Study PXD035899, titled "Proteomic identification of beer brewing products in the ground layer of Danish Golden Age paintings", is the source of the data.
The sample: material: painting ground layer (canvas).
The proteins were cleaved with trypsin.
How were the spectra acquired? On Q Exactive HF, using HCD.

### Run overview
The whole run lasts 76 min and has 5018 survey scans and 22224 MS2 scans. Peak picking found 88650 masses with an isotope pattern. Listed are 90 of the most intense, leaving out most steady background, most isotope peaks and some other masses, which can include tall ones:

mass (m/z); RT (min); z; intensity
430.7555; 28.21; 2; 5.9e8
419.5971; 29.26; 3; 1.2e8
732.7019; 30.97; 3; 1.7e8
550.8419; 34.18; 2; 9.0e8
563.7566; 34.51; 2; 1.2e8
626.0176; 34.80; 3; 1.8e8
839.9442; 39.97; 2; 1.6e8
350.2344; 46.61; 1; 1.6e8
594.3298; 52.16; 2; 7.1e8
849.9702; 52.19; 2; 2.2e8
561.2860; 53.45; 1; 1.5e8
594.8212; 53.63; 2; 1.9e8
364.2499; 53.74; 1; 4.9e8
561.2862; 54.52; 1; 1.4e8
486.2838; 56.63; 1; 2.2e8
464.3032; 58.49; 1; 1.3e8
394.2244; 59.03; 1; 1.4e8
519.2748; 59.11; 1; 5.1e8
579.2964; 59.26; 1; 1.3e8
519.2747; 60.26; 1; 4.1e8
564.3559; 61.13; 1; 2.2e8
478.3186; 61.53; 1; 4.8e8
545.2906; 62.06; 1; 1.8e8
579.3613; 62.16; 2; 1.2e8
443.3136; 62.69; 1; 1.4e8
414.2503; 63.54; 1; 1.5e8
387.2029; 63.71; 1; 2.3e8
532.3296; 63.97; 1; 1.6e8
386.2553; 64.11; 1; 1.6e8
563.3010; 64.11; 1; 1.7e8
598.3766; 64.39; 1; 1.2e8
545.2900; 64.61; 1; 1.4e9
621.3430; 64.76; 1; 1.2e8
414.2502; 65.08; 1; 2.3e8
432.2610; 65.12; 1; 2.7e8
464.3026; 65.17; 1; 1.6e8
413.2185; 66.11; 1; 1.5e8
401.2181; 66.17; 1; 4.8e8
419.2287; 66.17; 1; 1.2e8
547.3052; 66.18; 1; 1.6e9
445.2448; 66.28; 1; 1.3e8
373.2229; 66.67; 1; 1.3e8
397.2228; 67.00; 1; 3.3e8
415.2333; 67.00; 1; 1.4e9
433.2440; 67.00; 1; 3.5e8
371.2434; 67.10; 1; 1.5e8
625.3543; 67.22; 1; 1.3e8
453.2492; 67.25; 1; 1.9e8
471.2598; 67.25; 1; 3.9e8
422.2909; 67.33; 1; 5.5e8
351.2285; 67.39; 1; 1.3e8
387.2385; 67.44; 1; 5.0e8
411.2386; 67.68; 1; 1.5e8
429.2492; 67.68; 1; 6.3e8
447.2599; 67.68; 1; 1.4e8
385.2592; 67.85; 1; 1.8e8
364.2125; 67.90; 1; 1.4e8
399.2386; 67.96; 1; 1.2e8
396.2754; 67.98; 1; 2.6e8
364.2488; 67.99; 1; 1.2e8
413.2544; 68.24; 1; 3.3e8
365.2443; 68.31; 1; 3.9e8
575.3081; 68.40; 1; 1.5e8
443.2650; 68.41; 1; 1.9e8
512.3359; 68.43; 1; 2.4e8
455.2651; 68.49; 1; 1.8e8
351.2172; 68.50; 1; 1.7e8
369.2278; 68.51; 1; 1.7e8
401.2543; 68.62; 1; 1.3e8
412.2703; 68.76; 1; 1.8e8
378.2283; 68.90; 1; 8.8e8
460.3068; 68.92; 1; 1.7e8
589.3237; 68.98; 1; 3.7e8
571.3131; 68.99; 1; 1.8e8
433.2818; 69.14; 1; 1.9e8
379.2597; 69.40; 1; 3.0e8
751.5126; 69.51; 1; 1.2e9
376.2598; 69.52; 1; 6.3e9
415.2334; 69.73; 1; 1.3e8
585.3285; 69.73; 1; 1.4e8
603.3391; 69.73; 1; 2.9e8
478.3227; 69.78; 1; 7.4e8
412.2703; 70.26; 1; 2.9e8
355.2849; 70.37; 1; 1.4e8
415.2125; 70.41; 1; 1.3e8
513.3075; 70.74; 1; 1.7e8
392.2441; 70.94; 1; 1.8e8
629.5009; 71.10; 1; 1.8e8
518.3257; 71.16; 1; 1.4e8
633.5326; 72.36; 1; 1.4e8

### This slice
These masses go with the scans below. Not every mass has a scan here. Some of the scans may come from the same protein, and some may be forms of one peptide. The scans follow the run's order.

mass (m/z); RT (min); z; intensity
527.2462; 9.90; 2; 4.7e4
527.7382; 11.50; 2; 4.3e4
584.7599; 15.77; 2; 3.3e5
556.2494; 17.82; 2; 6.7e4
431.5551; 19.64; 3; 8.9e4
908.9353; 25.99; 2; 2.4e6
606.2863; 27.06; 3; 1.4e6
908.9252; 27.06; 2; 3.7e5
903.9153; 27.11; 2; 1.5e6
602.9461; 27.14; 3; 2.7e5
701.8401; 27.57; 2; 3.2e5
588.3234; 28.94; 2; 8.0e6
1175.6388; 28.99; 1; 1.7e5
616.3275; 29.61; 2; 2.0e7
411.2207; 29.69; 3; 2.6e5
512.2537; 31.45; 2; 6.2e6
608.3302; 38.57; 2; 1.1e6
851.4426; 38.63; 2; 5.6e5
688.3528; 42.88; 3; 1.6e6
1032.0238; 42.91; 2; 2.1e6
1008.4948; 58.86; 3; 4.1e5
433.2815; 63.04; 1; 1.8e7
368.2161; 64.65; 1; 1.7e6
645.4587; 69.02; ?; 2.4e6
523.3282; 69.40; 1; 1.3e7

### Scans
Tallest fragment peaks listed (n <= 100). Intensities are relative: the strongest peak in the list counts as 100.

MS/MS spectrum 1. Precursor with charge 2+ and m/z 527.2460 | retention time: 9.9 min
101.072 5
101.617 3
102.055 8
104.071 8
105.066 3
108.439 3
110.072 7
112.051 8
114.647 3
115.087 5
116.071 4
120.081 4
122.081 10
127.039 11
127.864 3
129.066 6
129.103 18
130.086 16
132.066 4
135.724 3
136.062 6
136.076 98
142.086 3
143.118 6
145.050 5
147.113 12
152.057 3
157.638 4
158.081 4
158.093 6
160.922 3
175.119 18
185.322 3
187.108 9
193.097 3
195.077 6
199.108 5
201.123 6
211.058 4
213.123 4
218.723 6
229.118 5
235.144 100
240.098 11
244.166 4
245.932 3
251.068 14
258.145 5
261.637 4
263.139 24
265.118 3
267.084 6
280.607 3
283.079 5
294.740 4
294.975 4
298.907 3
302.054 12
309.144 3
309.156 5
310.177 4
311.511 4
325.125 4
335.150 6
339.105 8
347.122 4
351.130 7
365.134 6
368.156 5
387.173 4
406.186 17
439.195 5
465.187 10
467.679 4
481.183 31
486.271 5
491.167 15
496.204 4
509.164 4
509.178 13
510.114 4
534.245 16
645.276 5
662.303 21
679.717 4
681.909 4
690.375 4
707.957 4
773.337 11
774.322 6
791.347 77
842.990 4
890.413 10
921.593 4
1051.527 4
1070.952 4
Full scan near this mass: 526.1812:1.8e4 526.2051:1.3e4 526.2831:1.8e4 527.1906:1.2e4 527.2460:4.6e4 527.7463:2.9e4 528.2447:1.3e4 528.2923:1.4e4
Peak identities:
imm. Q 101.07
imm. E 102.06
imm. Y 136.08
y1-NH3 158.09
y1 175.12
int. VE-CO 201.12
int. VE 229.12
a2 235.14
b2 263.14
y2 335.15
y6-H2O(2+) 387.17
y3 406.19
y4 534.25
y5-NH3 645.28
y5 662.30
y6-H2O 773.34
y6-NH3 774.32
y6 791.35
y7 890.41
Candidates, best first: {"YVEQQAC[Carbamidomethyl]R": "confident, 99%"}
Protein: Alpha-amylase/trypsin inhibitor CM16 (P16159, Triticum aestivum) (or a close relative)

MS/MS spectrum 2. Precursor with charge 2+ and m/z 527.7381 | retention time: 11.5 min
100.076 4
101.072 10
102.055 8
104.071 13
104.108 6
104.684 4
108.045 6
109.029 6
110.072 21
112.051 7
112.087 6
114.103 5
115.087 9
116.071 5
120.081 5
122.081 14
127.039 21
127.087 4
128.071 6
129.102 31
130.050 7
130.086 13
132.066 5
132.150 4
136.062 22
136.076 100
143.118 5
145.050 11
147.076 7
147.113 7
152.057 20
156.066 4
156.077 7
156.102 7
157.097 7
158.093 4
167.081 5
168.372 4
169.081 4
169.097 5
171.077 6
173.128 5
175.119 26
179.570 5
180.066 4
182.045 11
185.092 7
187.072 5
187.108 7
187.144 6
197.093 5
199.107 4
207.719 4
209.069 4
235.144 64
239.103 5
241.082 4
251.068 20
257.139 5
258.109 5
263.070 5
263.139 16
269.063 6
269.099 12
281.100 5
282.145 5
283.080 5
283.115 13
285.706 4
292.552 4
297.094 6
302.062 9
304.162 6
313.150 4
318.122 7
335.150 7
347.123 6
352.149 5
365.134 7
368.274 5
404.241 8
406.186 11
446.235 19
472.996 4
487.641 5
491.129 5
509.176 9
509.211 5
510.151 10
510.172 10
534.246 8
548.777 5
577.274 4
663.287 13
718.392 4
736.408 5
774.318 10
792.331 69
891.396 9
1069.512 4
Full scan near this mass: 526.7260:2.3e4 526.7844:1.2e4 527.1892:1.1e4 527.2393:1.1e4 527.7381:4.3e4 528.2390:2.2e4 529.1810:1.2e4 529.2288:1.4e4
Peak identities:
imm. Q 101.07
imm. E 102.06
imm. R-NH3 112.09
imm. Y 136.08
y1-NH3 158.09
y1 175.12
a2 235.14
b2 263.14
y2-NH3 318.12
y2 335.15
y3 406.19
y4 534.25
y5 663.29
y6-H2O 774.32
y6 792.33
y7 891.40
Candidates, best first: {"YVEEQAC[Carbamidomethyl]R": "confident, 99%"}
Protein: Alpha-amylase/trypsin inhibitor CM16 (P16159, Triticum aestivum) (or a close relative)

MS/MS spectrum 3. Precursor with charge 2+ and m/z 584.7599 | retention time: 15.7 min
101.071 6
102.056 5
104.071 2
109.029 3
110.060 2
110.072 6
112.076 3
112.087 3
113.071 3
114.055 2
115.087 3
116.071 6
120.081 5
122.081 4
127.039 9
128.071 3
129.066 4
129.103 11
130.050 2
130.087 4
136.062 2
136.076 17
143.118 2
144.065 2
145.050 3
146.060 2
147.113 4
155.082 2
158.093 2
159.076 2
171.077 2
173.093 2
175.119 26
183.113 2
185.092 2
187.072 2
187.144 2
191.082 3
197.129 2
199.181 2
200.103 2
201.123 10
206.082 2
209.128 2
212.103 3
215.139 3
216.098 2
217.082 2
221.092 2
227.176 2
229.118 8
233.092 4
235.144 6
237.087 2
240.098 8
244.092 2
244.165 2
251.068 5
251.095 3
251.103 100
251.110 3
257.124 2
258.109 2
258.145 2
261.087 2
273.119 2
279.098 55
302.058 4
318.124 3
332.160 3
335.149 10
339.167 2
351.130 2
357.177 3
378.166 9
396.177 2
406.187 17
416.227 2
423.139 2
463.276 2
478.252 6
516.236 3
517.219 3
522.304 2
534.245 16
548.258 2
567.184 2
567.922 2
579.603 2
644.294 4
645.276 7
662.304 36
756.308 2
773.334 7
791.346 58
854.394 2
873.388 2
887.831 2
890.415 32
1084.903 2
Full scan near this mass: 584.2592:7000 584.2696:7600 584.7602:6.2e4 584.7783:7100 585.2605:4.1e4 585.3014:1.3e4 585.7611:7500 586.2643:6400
Against scan 1, the neutral mass is about 115.03 Da heavier. Recurring here: that scan's y1, y2, y3, y4, y5, y6 and y7. Shifted by that mass: scan 1's b2 to 378.17 (b3 here).
Peak identities:
imm. Q 101.07
imm. E 102.06
imm. R-NH3 112.09
imm. Y 136.08
y1-NH3 158.09
y1 175.12
int. QA 200.10
int. VE-CO 201.12
int. VE 229.12
int. EQ-H2O 240.10
a2 251.10
int. QQ 257.12
int. EQ 258.11
b2-H2O 261.09
b2 279.10
y2-NH3 318.12
y2 335.15
int. VEQ-H2O 339.17
int. VEQ 357.18
b3 378.17
y6(2+) 396.18
y3 406.19
y4-H2O 516.24
y4-NH3 517.22
y4 534.25
y5-NH3 645.28
y5 662.30
y6-H2O 773.33
y6 791.35
y7-NH3 873.39
y7 890.42
Candidates, best first: {"DYVEQQAC[Carbamidomethyl]R": "confident, 99%"}
Protein: Alpha-amylase/trypsin inhibitor CM16 (P16159, Triticum aestivum) (or a close relative)

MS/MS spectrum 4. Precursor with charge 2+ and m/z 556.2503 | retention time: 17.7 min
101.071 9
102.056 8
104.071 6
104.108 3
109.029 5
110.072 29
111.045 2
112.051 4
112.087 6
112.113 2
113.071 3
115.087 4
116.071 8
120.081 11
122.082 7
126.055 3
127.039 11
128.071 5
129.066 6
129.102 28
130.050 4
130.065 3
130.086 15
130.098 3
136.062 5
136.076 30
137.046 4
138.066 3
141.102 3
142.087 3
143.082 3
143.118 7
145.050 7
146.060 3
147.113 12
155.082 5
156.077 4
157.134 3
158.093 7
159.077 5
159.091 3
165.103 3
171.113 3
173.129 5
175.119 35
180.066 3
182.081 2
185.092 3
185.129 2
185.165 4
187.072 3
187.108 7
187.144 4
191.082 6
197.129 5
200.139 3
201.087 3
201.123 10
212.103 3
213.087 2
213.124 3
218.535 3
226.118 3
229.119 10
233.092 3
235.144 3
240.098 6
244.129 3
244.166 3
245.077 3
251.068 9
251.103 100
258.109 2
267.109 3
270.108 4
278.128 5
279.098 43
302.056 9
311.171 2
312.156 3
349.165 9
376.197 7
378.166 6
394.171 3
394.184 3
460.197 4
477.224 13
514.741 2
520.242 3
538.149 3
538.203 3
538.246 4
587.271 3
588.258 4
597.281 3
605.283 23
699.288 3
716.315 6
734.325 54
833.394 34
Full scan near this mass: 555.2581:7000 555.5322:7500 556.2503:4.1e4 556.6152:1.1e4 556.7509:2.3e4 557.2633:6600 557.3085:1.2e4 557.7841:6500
Compared with scan 3, this peptide measures about 57.02 Da lighter. Shared peaks include that scan's b2, b3 and y1. Moved by the same mass: that scan's y2 to 278.13, y3 to 349.17, y4 to 477.22, y5 to 605.28, y6 to 734.33.
Peak identities:
imm. Q 101.07
imm. E 102.06
imm. R-NH3 112.09
imm. Y 136.08
y1-NH3 158.09
y1 175.12
int. VE-CO 201.12
int. VE 229.12
int. EQ-H2O 240.10
a2 251.10
int. EQ 258.11
y2 278.13
b2 279.10
y3 349.17
b3 378.17
y4-NH3 460.20
y4 477.22
int. YVEQ 520.24
y5-NH3 588.26
y5 605.28
y6-H2O 716.32
y6 734.33
y7 833.39
Candidates, best first: {"DYVEQQACR": "confident, 99%"}
Protein: Alpha-amylase/trypsin inhibitor CM16 (P16159, Triticum aestivum) (or a close relative)

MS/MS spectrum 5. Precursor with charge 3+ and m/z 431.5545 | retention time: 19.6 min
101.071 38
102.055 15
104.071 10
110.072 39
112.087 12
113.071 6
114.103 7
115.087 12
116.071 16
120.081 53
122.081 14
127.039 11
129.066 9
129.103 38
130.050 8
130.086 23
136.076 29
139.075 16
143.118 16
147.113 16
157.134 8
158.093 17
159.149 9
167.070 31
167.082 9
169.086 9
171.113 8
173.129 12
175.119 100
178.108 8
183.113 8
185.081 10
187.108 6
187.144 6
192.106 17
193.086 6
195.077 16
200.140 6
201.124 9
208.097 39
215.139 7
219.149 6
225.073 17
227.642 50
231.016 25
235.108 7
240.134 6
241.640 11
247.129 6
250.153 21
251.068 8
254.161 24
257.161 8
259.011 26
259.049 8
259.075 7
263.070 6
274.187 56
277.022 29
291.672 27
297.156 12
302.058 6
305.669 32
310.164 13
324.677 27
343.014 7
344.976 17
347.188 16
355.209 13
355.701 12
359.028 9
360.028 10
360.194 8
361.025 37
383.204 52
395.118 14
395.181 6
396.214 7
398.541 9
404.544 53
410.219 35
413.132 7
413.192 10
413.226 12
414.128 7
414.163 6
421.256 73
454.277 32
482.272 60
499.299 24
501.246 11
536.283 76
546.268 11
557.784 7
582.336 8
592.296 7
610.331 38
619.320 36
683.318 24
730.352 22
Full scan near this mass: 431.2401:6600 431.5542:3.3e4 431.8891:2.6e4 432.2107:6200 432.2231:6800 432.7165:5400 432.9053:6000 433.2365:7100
Peak identities:
imm. Q 101.07
imm. E 102.06
imm. R-NH3 112.09
imm. F 120.08
y1-NH3 158.09
y1 175.12
b3(2+) 192.11
b4(2+) 241.64
b2 254.16
y2-NH3 257.16
y2 274.19
b5-NH3(2+) 297.16
b5(2+) 305.67
a3 355.21
b3 383.20
prec-CH4SO(3+) 410.22
y3 421.26
a4 454.28
b4 482.27
y4 536.28
a5 582.34
b5 610.33
y5-CH4SO 619.32
y5 683.32
Candidates, best first: {"PREVQM[Oxidation]DFVR": "confident, 99%"}
Protein: Alpha-amylase/trypsin inhibitor CM16 (P16159, Triticum aestivum) (or a close relative)

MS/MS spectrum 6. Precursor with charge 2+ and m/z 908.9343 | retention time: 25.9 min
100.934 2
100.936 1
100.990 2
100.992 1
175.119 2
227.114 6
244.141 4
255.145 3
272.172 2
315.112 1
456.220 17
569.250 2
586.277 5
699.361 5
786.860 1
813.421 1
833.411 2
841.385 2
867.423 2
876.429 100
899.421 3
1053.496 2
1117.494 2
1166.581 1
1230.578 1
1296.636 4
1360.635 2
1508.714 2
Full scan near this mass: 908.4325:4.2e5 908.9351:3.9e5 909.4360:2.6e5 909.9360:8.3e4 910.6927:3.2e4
Peak identities:
y1 175.12
b2-NH3 227.11
b2 244.14
y2-NH3 255.15
y2 272.17
int. PGC[Carbamidomethyl] 315.11
b4 456.22
y5-NH3 569.25
y5 586.28
y6 699.36
y14(2+) 786.86
prec-CH4SO(2+) 876.43
prec-H2O(2+) 899.42
b10-CH4SO 1053.50
b10 1117.49
b11-CH4SO 1166.58
b11 1230.58
y12-CH4SO 1296.64
y12 1360.64
y14-CH4SO 1508.71
Candidates, best first: {"SRPDQSGLM[Oxidation]ELPGC[Carbamidomethyl]PR with an M+1 precursor": "fairly confident, 90%"}
Protein: Alpha-amylase/trypsin inhibitor CM16 (P16159, Triticum aestivum) (or a close relative)

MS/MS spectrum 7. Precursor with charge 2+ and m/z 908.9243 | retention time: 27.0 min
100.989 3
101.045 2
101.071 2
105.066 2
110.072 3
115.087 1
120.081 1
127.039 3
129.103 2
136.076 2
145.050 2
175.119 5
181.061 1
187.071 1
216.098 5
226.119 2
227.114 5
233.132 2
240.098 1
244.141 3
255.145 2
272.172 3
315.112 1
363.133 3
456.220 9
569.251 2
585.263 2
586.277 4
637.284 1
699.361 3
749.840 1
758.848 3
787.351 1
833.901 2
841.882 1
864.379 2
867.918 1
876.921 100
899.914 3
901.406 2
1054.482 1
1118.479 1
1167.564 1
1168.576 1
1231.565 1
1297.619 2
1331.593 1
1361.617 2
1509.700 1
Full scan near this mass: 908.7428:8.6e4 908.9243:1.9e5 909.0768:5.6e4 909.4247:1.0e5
Peak identities:
y1 175.12
b2-NH3 227.11
b2 244.14
y2-NH3 255.15
y2 272.17
int. PGC[Carbamidomethyl] 315.11
b4 456.22
y5-NH3 569.25
b5 585.26
y5 586.28
y6 699.36
y14(2+) 787.35
prec-CH4SO(2+) 876.92
prec-H2O(2+) 899.91
b10-CH4SO 1054.48
b10 1118.48
b11-CH4SO 1167.56
y11-CH4SO 1168.58
b11 1231.57
y12-CH4SO 1297.62
y12 1361.62
y14-CH4SO 1509.70
Candidates, best first: {"SRPDQ[Deamidated]SGLM[Oxidation]ELPGC[Carbamidomethyl]PR": "fairly confident, 90%"}
Protein: Alpha-amylase/trypsin inhibitor CM16 (P16159, Triticum aestivum) (or a close relative)

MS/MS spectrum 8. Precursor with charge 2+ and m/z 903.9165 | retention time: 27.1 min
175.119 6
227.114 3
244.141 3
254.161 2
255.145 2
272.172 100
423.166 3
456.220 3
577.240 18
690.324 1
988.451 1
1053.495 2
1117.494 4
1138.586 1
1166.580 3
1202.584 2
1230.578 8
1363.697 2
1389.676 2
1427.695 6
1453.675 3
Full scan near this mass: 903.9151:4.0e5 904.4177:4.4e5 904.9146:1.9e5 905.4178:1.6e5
Relative to scan 7, this peptide measures about 10.02 Da lighter. The peaks in common include scan 7's b2, b4, y1 and y2.
Peak identities:
y1 175.12
b2-NH3 227.11
b2 244.14
y2-H2O 254.16
y2-NH3 255.15
y2 272.17
y3 423.17
b4 456.22
y5 577.24
y6 690.32
b9 988.45
b10-CH4SO 1053.50
b10 1117.49
b11-CH4SO 1166.58
a11 1202.58
b11 1230.58
Candidates, best first: {"SRPDQSGLM[Oxidation]ELPGC[Trioxidation]PR": "fairly confident, 90%"}
Protein: Alpha-amylase/trypsin inhibitor CM16 (P16159, Triticum aestivum) (or a close relative)

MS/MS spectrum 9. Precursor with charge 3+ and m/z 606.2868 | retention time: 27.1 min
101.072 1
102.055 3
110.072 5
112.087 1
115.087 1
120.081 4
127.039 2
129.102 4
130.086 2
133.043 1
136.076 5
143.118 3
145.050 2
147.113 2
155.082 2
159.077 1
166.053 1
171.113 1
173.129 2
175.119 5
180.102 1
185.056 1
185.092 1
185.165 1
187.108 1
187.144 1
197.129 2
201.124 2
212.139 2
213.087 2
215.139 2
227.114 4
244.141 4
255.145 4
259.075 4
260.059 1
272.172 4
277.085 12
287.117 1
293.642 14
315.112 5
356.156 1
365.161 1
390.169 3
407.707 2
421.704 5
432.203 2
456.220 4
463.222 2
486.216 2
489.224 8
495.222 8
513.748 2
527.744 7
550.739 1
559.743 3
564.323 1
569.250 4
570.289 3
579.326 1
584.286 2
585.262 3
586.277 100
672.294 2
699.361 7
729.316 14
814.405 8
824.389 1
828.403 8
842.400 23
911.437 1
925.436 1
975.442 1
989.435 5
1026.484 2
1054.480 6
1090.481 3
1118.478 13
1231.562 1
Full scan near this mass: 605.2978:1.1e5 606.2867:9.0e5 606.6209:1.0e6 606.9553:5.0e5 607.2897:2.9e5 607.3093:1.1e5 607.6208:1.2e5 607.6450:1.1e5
Same neutral mass as scan 7, at another charge and at about the same time. Recurring here: scan 7's b4, b5, b10, b11, y1, y2, y5 and y6.
Peak identities:
imm. E 102.06
imm. R-NH3 112.09
imm. C(cam) 133.04
int. GL-CO 143.12
int. PG 155.08
int. GL 171.11
y1 175.12
int. PD-CO 185.09
int. PD 213.09
b2-NH3 227.11
b2 244.14
y2-NH3 255.15
int. M[Oxidation]E-H2O 259.08
y2 272.17
int. M[Oxidation]E 277.09
y5(2+) 293.64
int. PGC[Carbamidomethyl] 315.11
b7-H2O(2+) 356.16
b7(2+) 365.16
int. LM[Oxidation]E 390.17
b8(2+) 421.70
y3 432.20
b4 456.22
b9-H2O(2+) 486.22
y4 489.22
b9(2+) 495.22
b10-H2O(2+) 550.74
b10(2+) 559.74
y5-NH3 569.25
b5 585.26
y5 586.28
b6 672.29
y6 699.36
b7 729.32
a8 814.41
b8-H2O 824.39
y7 828.40
b8 842.40
y8-CH4SO 911.44
b9-CH4SO 925.44
y8 975.44
b9 989.44
b10-CH4SO 1054.48
a10 1090.48
b10 1118.48
b11 1231.56
Candidates, best first: {"SRPDQ[Deamidated]SGLM[Oxidation]ELPGC[Carbamidomethyl]PR": "confident, 98%"}
Protein: Alpha-amylase/trypsin inhibitor CM16 (P16159, Triticum aestivum) (or a close relative)

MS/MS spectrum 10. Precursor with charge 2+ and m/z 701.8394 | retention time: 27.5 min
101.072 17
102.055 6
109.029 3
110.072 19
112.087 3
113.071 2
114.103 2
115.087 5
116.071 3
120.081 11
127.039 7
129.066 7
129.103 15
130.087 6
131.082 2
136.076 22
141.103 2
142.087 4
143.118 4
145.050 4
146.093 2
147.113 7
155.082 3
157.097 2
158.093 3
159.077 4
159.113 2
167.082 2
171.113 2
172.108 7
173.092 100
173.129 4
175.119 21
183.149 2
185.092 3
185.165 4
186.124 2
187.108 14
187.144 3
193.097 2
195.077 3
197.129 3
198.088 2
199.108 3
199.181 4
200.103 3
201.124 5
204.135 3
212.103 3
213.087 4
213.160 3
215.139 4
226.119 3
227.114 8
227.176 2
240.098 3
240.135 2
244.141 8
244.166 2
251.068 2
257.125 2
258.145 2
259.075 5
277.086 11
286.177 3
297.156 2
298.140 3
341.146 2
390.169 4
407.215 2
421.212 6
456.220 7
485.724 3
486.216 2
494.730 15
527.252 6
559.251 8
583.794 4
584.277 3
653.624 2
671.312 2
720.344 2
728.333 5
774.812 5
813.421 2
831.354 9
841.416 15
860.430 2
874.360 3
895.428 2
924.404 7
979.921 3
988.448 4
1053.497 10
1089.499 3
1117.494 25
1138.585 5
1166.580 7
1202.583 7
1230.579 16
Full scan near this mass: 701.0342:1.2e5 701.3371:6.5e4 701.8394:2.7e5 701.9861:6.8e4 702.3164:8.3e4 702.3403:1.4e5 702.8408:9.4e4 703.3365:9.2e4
Relative to scan 8, this peptide measures about 404.15 Da lighter. The peaks in common include that scan's b2, b4, b9, b10 and b11. Moved by the same mass: that scan's y5 to 173.09 (y2 here), y6 to 286.18 (y3 here).
Peak identities:
imm. Q 101.07
imm. E 102.06
imm. R-NH3 112.09
y2-H2O 155.08
y2 173.09
b2-NH3 227.11
int. SGL-H2O 240.14
b2 244.14
int. SGL 258.15
y3 286.18
int. PDQ 341.15
int. LM[Oxidation]E 390.17
b8(2+) 421.21
b4 456.22
b9-H2O(2+) 485.72
b9-NH3(2+) 486.22
b9(2+) 494.73
b10(2+) 559.25
b5 584.28
b6 671.31
b7 728.33
a8 813.42
b8 841.42
b9 988.45
b10-CH4SO 1053.50
a10 1089.50
b10 1117.49
b11-CH4SO 1166.58
a11 1202.58
b11 1230.58
Candidates, best first: {"SRPDQSGLM[Oxidation]ELPG": "confident, 99%"}
Protein: Alpha-amylase/trypsin inhibitor CM16 (P16159, Triticum aestivum) (or a close relative)

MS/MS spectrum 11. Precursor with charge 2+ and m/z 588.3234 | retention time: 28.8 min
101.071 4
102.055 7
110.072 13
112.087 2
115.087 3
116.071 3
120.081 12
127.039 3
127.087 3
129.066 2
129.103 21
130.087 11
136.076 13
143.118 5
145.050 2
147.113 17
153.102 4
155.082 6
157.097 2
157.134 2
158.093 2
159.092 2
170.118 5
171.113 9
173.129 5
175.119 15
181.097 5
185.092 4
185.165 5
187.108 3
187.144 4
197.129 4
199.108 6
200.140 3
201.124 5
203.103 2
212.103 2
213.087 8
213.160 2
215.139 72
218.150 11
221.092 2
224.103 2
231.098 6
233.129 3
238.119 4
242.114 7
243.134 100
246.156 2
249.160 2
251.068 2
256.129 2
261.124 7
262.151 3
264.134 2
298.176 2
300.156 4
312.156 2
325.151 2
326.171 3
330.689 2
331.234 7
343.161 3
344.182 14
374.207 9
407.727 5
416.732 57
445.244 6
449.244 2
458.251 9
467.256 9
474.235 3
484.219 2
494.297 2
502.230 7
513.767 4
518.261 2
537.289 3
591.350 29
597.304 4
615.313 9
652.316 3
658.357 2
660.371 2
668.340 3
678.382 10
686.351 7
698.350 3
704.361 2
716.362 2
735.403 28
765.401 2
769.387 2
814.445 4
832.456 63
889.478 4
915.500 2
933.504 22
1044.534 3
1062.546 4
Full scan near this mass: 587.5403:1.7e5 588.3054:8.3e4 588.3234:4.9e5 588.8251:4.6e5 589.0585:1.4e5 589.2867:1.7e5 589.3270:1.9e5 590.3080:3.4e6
Peak identities:
imm. E 102.06
int. PG-CO 127.09
y1-H2O 129.10
y1-NH3 130.09
imm. Y 136.08
y1 147.11
int. PG 155.08
int. SP-CO 157.10
int. TP-CO 171.11
int. TP-H2O 181.10
int. SP 185.09
int. TP 199.11
y2-H2O 200.14
y2-NH3 201.12
int. ET-CO 203.10
int. ET-H2O 213.09
a2 215.14
y2 218.15
int. PGS-H2O 224.10
int. ET 231.10
int. PY-CO 233.13
int. TPG-H2O 238.12
int. PGS 242.11
b2 243.13
int. TPG 256.13
int. PY 261.12
b3-H2O 326.17
y6-H2O(2+) 330.69
y3 331.23
int. TPGS 343.16
b3 344.18
int. PYL 374.21
y8-H2O(2+) 407.73
y8(2+) 416.73
int. PYLA 445.24
y9-H2O(2+) 458.25
y9(2+) 467.26
y4 494.30
int. PGSPY 502.23
y5 591.35
int. PGSPYL 615.31
y6-H2O 660.37
y6 678.38
y7 735.40
y8-H2O 814.45
y8 832.46
y9-H2O 915.50
y9 933.50
y10-H2O 1044.53
y10 1062.55
Candidates, best first: {"IETPGSPYLAK": "confident, 99%"}
Protein: Alpha-amylase/trypsin inhibitor CM16 (P16159, Triticum aestivum)

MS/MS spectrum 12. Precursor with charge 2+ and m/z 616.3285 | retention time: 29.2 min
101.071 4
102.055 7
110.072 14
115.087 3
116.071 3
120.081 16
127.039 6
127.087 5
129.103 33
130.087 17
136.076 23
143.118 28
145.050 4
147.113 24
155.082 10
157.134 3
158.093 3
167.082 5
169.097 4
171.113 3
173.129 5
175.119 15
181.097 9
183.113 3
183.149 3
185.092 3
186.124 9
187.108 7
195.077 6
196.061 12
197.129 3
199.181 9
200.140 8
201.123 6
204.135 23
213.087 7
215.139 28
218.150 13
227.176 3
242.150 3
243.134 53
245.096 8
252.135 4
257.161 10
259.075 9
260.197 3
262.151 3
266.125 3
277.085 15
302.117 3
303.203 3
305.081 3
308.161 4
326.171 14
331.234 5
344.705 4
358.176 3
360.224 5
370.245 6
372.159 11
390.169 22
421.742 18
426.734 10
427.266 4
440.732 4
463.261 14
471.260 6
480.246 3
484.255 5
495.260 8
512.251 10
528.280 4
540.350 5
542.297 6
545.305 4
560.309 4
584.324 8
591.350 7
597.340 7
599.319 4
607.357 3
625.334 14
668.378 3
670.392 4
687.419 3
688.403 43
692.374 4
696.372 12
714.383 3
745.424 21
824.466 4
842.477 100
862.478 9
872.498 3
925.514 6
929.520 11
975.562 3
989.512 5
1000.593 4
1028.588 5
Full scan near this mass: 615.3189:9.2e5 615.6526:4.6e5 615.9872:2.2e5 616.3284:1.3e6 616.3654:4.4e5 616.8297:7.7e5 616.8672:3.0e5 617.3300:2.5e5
Peak identities:
imm. E 102.06
int. PG-CO 127.09
y1-H2O 129.10
y1-NH3 130.09
imm. Y 136.08
y1 147.11
int. PG 155.08
y2-H2O 200.14
y2-NH3 201.12
a2 215.14
y2 218.15
b2 243.13
int. M[Oxidation]P 245.10
int. PGP 252.14
int. EM[Oxidation]-H2O 259.08
int. EM[Oxidation] 277.09
int. M[Oxidation]PG 302.12
b3-CH4SO 326.17
y3 331.23
y6(2+) 344.71
int. PPY 358.18
b3-H2O 372.16
b3 390.17
y8(2+) 421.74
y9-CH4SO(2+) 463.26
int. PPYL 471.26
b5-CH4SO 480.25
y9(2+) 495.26
int. PGPPY 512.25
int. PPYLA 542.30
prec-CH4SO(2+) 584.32
y5 591.35
int. PGPPYL 625.33
y6 688.40
y7 745.42
y8 842.48
y9-CH4SO 925.51
y9 989.51
Candidates, best first: {"IEM[Oxidation]PGPPYLAK": "confident, 99%"}
Protein: a variant or close relative of Alpha-amylase/trypsin inhibitor CM16 (P16159, Triticum aestivum)

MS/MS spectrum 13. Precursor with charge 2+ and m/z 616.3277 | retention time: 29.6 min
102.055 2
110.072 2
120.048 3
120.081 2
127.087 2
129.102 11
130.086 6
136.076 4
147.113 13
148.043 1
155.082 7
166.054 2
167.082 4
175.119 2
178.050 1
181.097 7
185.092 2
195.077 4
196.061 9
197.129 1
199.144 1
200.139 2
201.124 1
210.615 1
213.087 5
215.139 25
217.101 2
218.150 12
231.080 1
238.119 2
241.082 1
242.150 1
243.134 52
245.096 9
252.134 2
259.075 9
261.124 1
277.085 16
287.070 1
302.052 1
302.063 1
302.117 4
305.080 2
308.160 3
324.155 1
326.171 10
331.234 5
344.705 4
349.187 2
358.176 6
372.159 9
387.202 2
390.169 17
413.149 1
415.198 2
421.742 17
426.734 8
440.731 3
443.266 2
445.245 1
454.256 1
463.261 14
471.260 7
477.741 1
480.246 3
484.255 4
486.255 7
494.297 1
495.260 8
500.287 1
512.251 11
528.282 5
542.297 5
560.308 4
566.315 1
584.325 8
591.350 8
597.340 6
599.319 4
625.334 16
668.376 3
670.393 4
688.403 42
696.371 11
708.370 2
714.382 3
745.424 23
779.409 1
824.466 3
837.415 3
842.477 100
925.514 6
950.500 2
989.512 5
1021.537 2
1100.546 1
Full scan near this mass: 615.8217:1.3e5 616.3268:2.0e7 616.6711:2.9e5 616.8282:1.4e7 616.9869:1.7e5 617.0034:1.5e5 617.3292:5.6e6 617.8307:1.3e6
Same precursor as scan 12 and at about the same time. Recurring here: that scan's y5, y6, y6(2+), y7, y8, y8(2+), y9 and y9(2+).
Peak identities:
imm. E 102.06
int. PG-CO 127.09
y1-H2O 129.10
y1-NH3 130.09
imm. Y 136.08
y1 147.11
int. PG 155.08
y2-H2O 200.14
y2-NH3 201.12
a2 215.14
int. M[Oxidation]P-CO 217.10
y2 218.15
b2 243.13
int. M[Oxidation]P 245.10
int. PGP 252.13
int. EM[Oxidation]-H2O 259.08
int. PY 261.12
int. EM[Oxidation] 277.09
int. M[Oxidation]PG 302.12
b3-CH4SO 326.17
y3 331.23
y6(2+) 344.71
int. PGPP 349.19
int. PPY 358.18
b3-H2O 372.16
b3 390.17
int. GPPY 415.20
y8(2+) 421.74
int. PYLA 445.25
y9-CH4SO(2+) 463.26
int. PPYL 471.26
b5-CH4SO 480.25
y4 494.30
y9(2+) 495.26
int. PGPPY 512.25
int. PPYLA 542.30
prec-CH4SO(2+) 584.33
y5 591.35
int. PGPPYL 625.33
y6 688.40
y7 745.42
b8-CH4SO 837.42
y8 842.48
y9-CH4SO 925.51
b9-CH4SO 950.50
y9 989.51
b10-CH4SO 1021.54
y10-H2O 1100.55
Candidates, best first: {"IEM[Oxidation]PGPPYLAK": "confident, 99%"}
Protein: a variant or close relative of Alpha-amylase/trypsin inhibitor CM16 (P16159, Triticum aestivum)

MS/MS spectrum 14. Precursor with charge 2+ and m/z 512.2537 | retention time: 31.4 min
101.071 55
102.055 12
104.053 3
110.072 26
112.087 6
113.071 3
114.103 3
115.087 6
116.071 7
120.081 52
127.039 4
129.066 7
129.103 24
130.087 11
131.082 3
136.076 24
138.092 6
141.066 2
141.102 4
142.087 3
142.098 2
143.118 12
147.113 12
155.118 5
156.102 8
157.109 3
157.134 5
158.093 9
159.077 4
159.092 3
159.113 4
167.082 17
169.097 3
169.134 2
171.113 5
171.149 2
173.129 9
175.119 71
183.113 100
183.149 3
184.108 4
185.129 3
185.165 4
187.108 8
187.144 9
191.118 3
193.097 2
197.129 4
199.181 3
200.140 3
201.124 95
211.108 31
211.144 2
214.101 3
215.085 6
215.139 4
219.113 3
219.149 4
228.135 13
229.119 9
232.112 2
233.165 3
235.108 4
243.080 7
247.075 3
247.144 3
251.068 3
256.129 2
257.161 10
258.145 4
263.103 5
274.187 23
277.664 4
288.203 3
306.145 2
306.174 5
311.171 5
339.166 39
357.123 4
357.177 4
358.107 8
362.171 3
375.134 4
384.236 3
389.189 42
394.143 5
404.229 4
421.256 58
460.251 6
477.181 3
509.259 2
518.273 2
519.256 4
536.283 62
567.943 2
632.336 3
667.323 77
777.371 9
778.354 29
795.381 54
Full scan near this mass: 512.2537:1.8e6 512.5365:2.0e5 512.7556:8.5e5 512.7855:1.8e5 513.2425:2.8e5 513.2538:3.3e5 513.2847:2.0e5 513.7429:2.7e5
Against scan 5, this peptide measures about 269.15 Da lighter. Recurring here: scan 5's y1, y2, y3 and y4.
Peak identities:
imm. Q 101.07
a1 102.06
imm. M 104.05
imm. R-NH3 112.09
imm. F 120.08
y1-H2O 157.11
y1-NH3 158.09
y1 175.12
int. VQ-CO 200.14
a2 201.12
b2-H2O 211.11
int. FV-CO 219.15
int. VQ 228.14
b2 229.12
int. DF-CO 235.11
int. MD 247.08
int. FV 247.14
y2-NH3 257.16
int. DF 263.10
y2 274.19
b3-H2O 339.17
b3 357.18
int. DFV 362.17
int. QMD 375.13
y6-H2O(2+) 389.19
int. MDF 394.14
y3-NH3 404.23
y3 421.26
y4-H2O 518.27
y4-NH3 519.26
y4 536.28
y5 667.32
y6-H2O 777.37
y6-NH3 778.35
y6 795.38
Candidates, best first: {"EVQMDFVR": "confident, 99%"}
Protein: Alpha-amylase/trypsin inhibitor CM16 (P16159, Triticum aestivum) (or a close relative)

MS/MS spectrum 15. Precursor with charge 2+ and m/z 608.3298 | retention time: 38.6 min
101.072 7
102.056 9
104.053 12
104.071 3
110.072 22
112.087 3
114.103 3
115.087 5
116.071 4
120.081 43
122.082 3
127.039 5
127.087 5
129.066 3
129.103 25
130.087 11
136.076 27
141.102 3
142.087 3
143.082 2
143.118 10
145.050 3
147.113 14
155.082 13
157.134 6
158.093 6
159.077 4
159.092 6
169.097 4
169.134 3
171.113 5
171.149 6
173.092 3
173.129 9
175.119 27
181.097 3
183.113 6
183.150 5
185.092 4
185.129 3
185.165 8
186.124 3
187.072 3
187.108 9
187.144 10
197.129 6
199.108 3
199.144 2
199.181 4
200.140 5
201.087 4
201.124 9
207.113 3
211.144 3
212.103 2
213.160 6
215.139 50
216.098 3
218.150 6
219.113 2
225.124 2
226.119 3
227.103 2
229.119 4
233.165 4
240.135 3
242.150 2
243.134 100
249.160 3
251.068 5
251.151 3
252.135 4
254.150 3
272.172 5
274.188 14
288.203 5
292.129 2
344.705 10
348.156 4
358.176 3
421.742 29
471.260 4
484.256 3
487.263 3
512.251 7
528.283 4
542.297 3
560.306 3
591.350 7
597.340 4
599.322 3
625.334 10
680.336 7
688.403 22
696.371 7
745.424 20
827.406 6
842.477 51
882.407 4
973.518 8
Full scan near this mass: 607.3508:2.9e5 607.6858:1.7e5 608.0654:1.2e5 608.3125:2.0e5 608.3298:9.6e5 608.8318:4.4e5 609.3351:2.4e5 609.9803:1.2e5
Relative to scan 13, this peptide measures about 16.00 Da lighter. The peaks in common include that scan's y1, y2, y5, y6, y6(2+), y7, y8 and y8(2+). Shifted by that mass, divided by the ion's charge: scan 13's y9 to 973.52, y9(2+) to 487.26.
Peak identities:
imm. E 102.06
imm. M 104.05
int. PG-CO 127.09
y1-H2O 129.10
y1-NH3 130.09
imm. Y 136.08
y1 147.11
int. PG 155.08
int. LA-CO 157.13
int. LA 185.13
y2-H2O 200.14
y2-NH3 201.12
a2 215.14
y2 218.15
b2-H2O 225.12
b2 243.13
int. PGP 252.14
y6(2+) 344.71
int. PPY 358.18
y8(2+) 421.74
int. PPYL 471.26
y9(2+) 487.26
int. PGPPY 512.25
int. PPYLA 542.30
y5 591.35
prec-H2O(2+) 599.32
int. PGPPYL 625.33
y6 688.40
y7 745.42
y8 842.48
y9 973.52
Candidates, best first: {"IEMPGPPYLAK": "confident, 99%"}
Protein: a variant or close relative of Alpha-amylase/trypsin inhibitor CM16 (P16159, Triticum aestivum)

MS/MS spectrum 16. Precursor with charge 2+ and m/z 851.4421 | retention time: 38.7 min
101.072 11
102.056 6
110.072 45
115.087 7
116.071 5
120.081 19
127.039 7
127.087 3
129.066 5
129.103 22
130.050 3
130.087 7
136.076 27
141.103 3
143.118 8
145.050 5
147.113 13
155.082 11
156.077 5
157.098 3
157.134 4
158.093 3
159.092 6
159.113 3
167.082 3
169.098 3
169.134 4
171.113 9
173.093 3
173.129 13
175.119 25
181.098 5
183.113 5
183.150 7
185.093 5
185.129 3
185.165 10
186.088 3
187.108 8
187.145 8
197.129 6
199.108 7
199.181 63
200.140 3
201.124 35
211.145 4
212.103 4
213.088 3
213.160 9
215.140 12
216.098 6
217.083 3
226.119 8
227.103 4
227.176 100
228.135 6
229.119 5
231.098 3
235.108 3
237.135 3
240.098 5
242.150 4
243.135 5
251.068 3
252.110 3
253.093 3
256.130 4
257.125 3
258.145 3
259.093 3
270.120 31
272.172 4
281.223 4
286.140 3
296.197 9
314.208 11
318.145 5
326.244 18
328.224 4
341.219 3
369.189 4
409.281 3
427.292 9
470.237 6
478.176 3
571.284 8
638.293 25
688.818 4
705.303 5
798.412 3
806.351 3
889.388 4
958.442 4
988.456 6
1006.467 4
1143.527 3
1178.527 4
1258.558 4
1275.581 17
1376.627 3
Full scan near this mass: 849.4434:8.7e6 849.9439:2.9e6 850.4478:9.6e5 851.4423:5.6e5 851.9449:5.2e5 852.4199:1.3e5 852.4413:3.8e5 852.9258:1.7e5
Peak identities:
imm. H 110.07
int. PG-CO 127.09
imm. Y 136.08
int. PG 155.08
int. TP-CO 171.11
int. VT-CO 173.13
int. TP-H2O 181.10
int. VT-H2O 183.11
int. LV-CO 185.17
int. LT-CO 187.15
int. LT-H2O 197.13
int. TP 199.11
a2 199.18
int. NL-CO 200.14
int. VT 201.12
int. LV 213.16
int. LT 215.14
b2 227.18
int. NL 228.14
int. VH 237.14
y2-H2O 252.11
y2-NH3 253.09
int. TPG 256.13
y2 270.12
int. LVT-H2O 296.20
int. LVT 314.21
int. PGY 318.15
b3 326.24
y3 369.19
b4-H2O 409.28
b4 427.29
y4 470.24
int. PGYC[Carbamidomethyl] 478.18
y5 571.28
y11(2+) 638.29
y12(2+) 688.82
int. PGYC[Carbamidomethyl]NL 705.30
y7 798.41
y8 958.44
y10 1178.53
y11-NH3 1258.56
y11 1275.58
y12 1376.63
Candidates, best first: {"ILVTPGYC[Carbamidomethyl]NLTTVHN": "confident, 99%"}
Protein: Alpha-amylase/trypsin inhibitor CM16 (P16159, Triticum aestivum)

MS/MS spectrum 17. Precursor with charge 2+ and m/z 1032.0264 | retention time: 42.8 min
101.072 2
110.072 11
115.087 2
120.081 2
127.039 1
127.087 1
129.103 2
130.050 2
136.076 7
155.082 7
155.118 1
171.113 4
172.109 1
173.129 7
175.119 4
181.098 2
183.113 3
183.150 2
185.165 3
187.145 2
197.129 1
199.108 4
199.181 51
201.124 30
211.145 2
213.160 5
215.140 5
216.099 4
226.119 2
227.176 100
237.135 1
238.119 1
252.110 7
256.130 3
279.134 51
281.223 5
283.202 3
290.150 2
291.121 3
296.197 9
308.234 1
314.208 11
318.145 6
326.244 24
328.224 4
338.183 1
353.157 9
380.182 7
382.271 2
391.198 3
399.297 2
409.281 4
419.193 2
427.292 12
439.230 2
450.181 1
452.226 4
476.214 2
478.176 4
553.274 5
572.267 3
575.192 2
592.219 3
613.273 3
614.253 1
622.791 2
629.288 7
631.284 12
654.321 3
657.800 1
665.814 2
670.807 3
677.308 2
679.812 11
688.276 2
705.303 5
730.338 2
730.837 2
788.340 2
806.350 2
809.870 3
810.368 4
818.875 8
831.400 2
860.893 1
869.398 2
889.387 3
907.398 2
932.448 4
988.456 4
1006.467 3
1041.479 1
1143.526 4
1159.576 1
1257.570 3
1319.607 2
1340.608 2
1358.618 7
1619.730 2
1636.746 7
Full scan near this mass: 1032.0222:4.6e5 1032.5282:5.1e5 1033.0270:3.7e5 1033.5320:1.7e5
Compared with scan 16, the neutral mass is about 361.17 Da heavier. Shared peaks include scan 16's b2, b3 and b4. Shifted by that mass: that scan's y2 to 631.28 (y5 here), y4 to 831.40 (y7 here), y5 to 932.45 (y8 here), y7 to 1159.58 (y10 here), y8 to 1319.61 (y11 here).
Peak identities:
imm. H 110.07
int. PG-CO 127.09
imm. Y 136.08
int. PG 155.08
int. TP-CO 171.11
int. VT-CO 173.13
int. TP-H2O 181.10
int. VT-H2O 183.11
int. LV-CO 185.17
int. LT-CO 187.15
int. LT-H2O 197.13
int. TP 199.11
a2 199.18
int. VT 201.12
int. LV 213.16
int. LT 215.14
int. NT 216.10
b2 227.18
int. VH 237.14
int. TPG-H2O 238.12
int. HN 252.11
int. TPG 256.13
y2 279.13
int. LVT-H2O 296.20
b3-H2O 308.23
int. LVT 314.21
int. PGY 318.15
b3 326.24
int. TVH 338.18
int. HNT 353.16
y3 380.18
a4 399.30
b4-H2O 409.28
int. TPGY 419.19
b4 427.29
int. TTVH 439.23
int. TVHN 452.23
y4-H2O 476.21
int. PGYC[Carbamidomethyl] 478.18
int. PGYC[Carbamidomethyl]N 592.22
y5-H2O 613.27
y5-NH3 614.25
y5 631.28
int. PGYC[Carbamidomethyl]NL 705.30
y14-H2O(2+) 809.87
y14-NH3(2+) 810.37
y14(2+) 818.88
y7 831.40
y15-NH3(2+) 860.89
y15(2+) 869.40
y8 932.45
y10 1159.58
y11 1319.61
y14-NH3 1619.73
y14 1636.75
Candidates, best first: {"ILVTPGYC[Carbamidomethyl]NLTTVHNTPY": "confident, 99%"}
Protein: Alpha-amylase/trypsin inhibitor CM16 (P16159, Triticum aestivum)

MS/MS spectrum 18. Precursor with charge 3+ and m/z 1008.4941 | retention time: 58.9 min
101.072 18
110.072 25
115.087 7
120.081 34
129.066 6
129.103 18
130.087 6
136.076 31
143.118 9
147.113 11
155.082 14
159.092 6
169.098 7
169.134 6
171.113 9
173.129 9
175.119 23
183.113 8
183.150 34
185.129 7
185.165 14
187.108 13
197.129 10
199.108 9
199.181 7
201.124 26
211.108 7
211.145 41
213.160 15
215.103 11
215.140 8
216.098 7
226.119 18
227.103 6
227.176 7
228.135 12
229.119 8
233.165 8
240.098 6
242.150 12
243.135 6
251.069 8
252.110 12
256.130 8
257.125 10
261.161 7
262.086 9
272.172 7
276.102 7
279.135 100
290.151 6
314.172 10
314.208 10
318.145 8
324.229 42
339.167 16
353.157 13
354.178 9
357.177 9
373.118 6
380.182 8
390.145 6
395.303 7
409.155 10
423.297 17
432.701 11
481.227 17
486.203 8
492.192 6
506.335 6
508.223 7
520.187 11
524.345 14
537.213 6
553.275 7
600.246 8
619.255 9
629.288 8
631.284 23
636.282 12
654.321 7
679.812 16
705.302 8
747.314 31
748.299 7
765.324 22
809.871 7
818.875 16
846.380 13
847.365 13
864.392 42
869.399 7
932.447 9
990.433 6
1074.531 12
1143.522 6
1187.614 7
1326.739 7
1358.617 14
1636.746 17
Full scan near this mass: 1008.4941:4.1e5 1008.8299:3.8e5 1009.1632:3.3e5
Against scan 17, this peptide measures about 960.42 Da heavier. Shared peaks include that scan's y2, y3, y5, y8, y14, y14(2+) and y15(2+). Shifted by that mass: scan 17's b2 to 1187.61 (b10 here).
Peak identities:
imm. Q 101.07
imm. H 110.07
imm. F 120.08
imm. Y 136.08
a2 201.12
b2-H2O 211.11
b2 229.12
int. TPG 256.13
y2 279.14
int. LVT 314.21
int. PGY 318.15
int. PIL 324.23
b3-H2O 339.17
int. HNT 353.16
b3 357.18
y3 380.18
int. QM[Oxidation]N 390.15
int. M[Oxidation]NF 409.16
int. VPIL 423.30
b4-H2O 486.20
int. M[Oxidation]NFV 508.22
int. PILVT 524.35
int. QM[Oxidation]NF 537.21
b5-H2O 600.25
y5 631.28
int. PGYC[Carbamidomethyl]NL 705.30
b6-H2O 747.31
b6-NH3 748.30
b6 765.32
y14-H2O(2+) 809.87
y14(2+) 818.88
b7-H2O 846.38
b7-NH3 847.37
b7 864.39
y15(2+) 869.40
y8 932.45
b9 1074.53
b10 1187.61
y14 1636.75
Candidates, best first: {"EVQM[Oxidation]NFVPILVTPGYC[Carbamidomethyl]NLTTVHNTPY": "fairly confident, 90%"}
Protein: a variant or close relative of Alpha-amylase/trypsin inhibitor CM16 (P16159, Triticum aestivum)

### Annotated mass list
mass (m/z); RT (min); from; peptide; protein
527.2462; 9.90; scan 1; YVEQQAC[Carbamidomethyl]R; Alpha-amylase/trypsin inhibitor CM16 (P16159) (or a close relative)
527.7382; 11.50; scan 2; YVEEQAC[Carbamidomethyl]R; Alpha-amylase/trypsin inhibitor CM16 (P16159) (or a close relative)
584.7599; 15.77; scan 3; DYVEQQAC[Carbamidomethyl]R; Alpha-amylase/trypsin inhibitor CM16 (P16159) (or a close relative)
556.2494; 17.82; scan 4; DYVEQQACR; Alpha-amylase/trypsin inhibitor CM16 (P16159) (or a close relative)
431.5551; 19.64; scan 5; PREVQM[Oxidation]DFVR; Alpha-amylase/trypsin inhibitor CM16 (P16159) (or a close relative)
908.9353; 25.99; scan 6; SRPDQSGLM[Oxidation]ELPGC[Carbamidomethyl]PR with an M+1 precursor; Alpha-amylase/trypsin inhibitor CM16 (P16159) (or a close relative)
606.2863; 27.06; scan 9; SRPDQ[Deamidated]SGLM[Oxidation]ELPGC[Carbamidomethyl]PR; Alpha-amylase/trypsin inhibitor CM16 (P16159) (or a close relative)
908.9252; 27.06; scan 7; SRPDQ[Deamidated]SGLM[Oxidation]ELPGC[Carbamidomethyl]PR; Alpha-amylase/trypsin inhibitor CM16 (P16159) (or a close relative)
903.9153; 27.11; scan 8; SRPDQSGLM[Oxidation]ELPGC[Trioxidation]PR; Alpha-amylase/trypsin inhibitor CM16 (P16159) (or a close relative)
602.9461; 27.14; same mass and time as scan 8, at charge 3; SRPDQSGLM[Oxidation]ELPGC[Trioxidation]PR; Alpha-amylase/trypsin inhibitor CM16 (P16159) (or a close relative)
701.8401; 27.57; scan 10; SRPDQSGLM[Oxidation]ELPG; Alpha-amylase/trypsin inhibitor CM16 (P16159) (or a close relative)
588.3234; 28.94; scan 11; IETPGSPYLAK; Alpha-amylase/trypsin inhibitor CM16 (P16159)
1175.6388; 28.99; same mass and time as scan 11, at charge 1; IETPGSPYLAK; Alpha-amylase/trypsin inhibitor CM16 (P16159)
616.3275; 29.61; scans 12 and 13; IEM[Oxidation]PGPPYLAK; a variant or close relative of Alpha-amylase/trypsin inhibitor CM16 (P16159)
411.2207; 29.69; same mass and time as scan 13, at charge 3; IEM[Oxidation]PGPPYLAK; a variant or close relative of Alpha-amylase/trypsin inhibitor CM16 (P16159)
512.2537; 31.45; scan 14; EVQMDFVR; Alpha-amylase/trypsin inhibitor CM16 (P16159) (or a close relative)
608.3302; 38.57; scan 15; IEMPGPPYLAK; a variant or close relative of Alpha-amylase/trypsin inhibitor CM16 (P16159)
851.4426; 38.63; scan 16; ILVTPGYC[Carbamidomethyl]NLTTVHN; Alpha-amylase/trypsin inhibitor CM16 (P16159)
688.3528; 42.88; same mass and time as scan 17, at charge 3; ILVTPGYC[Carbamidomethyl]NLTTVHNTPY; Alpha-amylase/trypsin inhibitor CM16 (P16159)
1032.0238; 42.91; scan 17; ILVTPGYC[Carbamidomethyl]NLTTVHNTPY; Alpha-amylase/trypsin inhibitor CM16 (P16159)
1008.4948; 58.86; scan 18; EVQM[Oxidation]NFVPILVTPGYC[Carbamidomethyl]NLTTVHNTPY; a variant or close relative of Alpha-amylase/trypsin inhibitor CM16 (P16159)
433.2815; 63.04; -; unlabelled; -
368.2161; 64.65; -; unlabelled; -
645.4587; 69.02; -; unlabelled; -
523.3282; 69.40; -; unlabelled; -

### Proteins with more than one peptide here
- Scans 1, 2, 3, 4, 5, 6, 7, 8, 9, 10, 11, 12, 13, 14, 15, 16, 17 and 18: 12 peptides of Alpha-amylase/trypsin inhibitor CM16 (P16159, Triticum aestivum) or of its close relatives.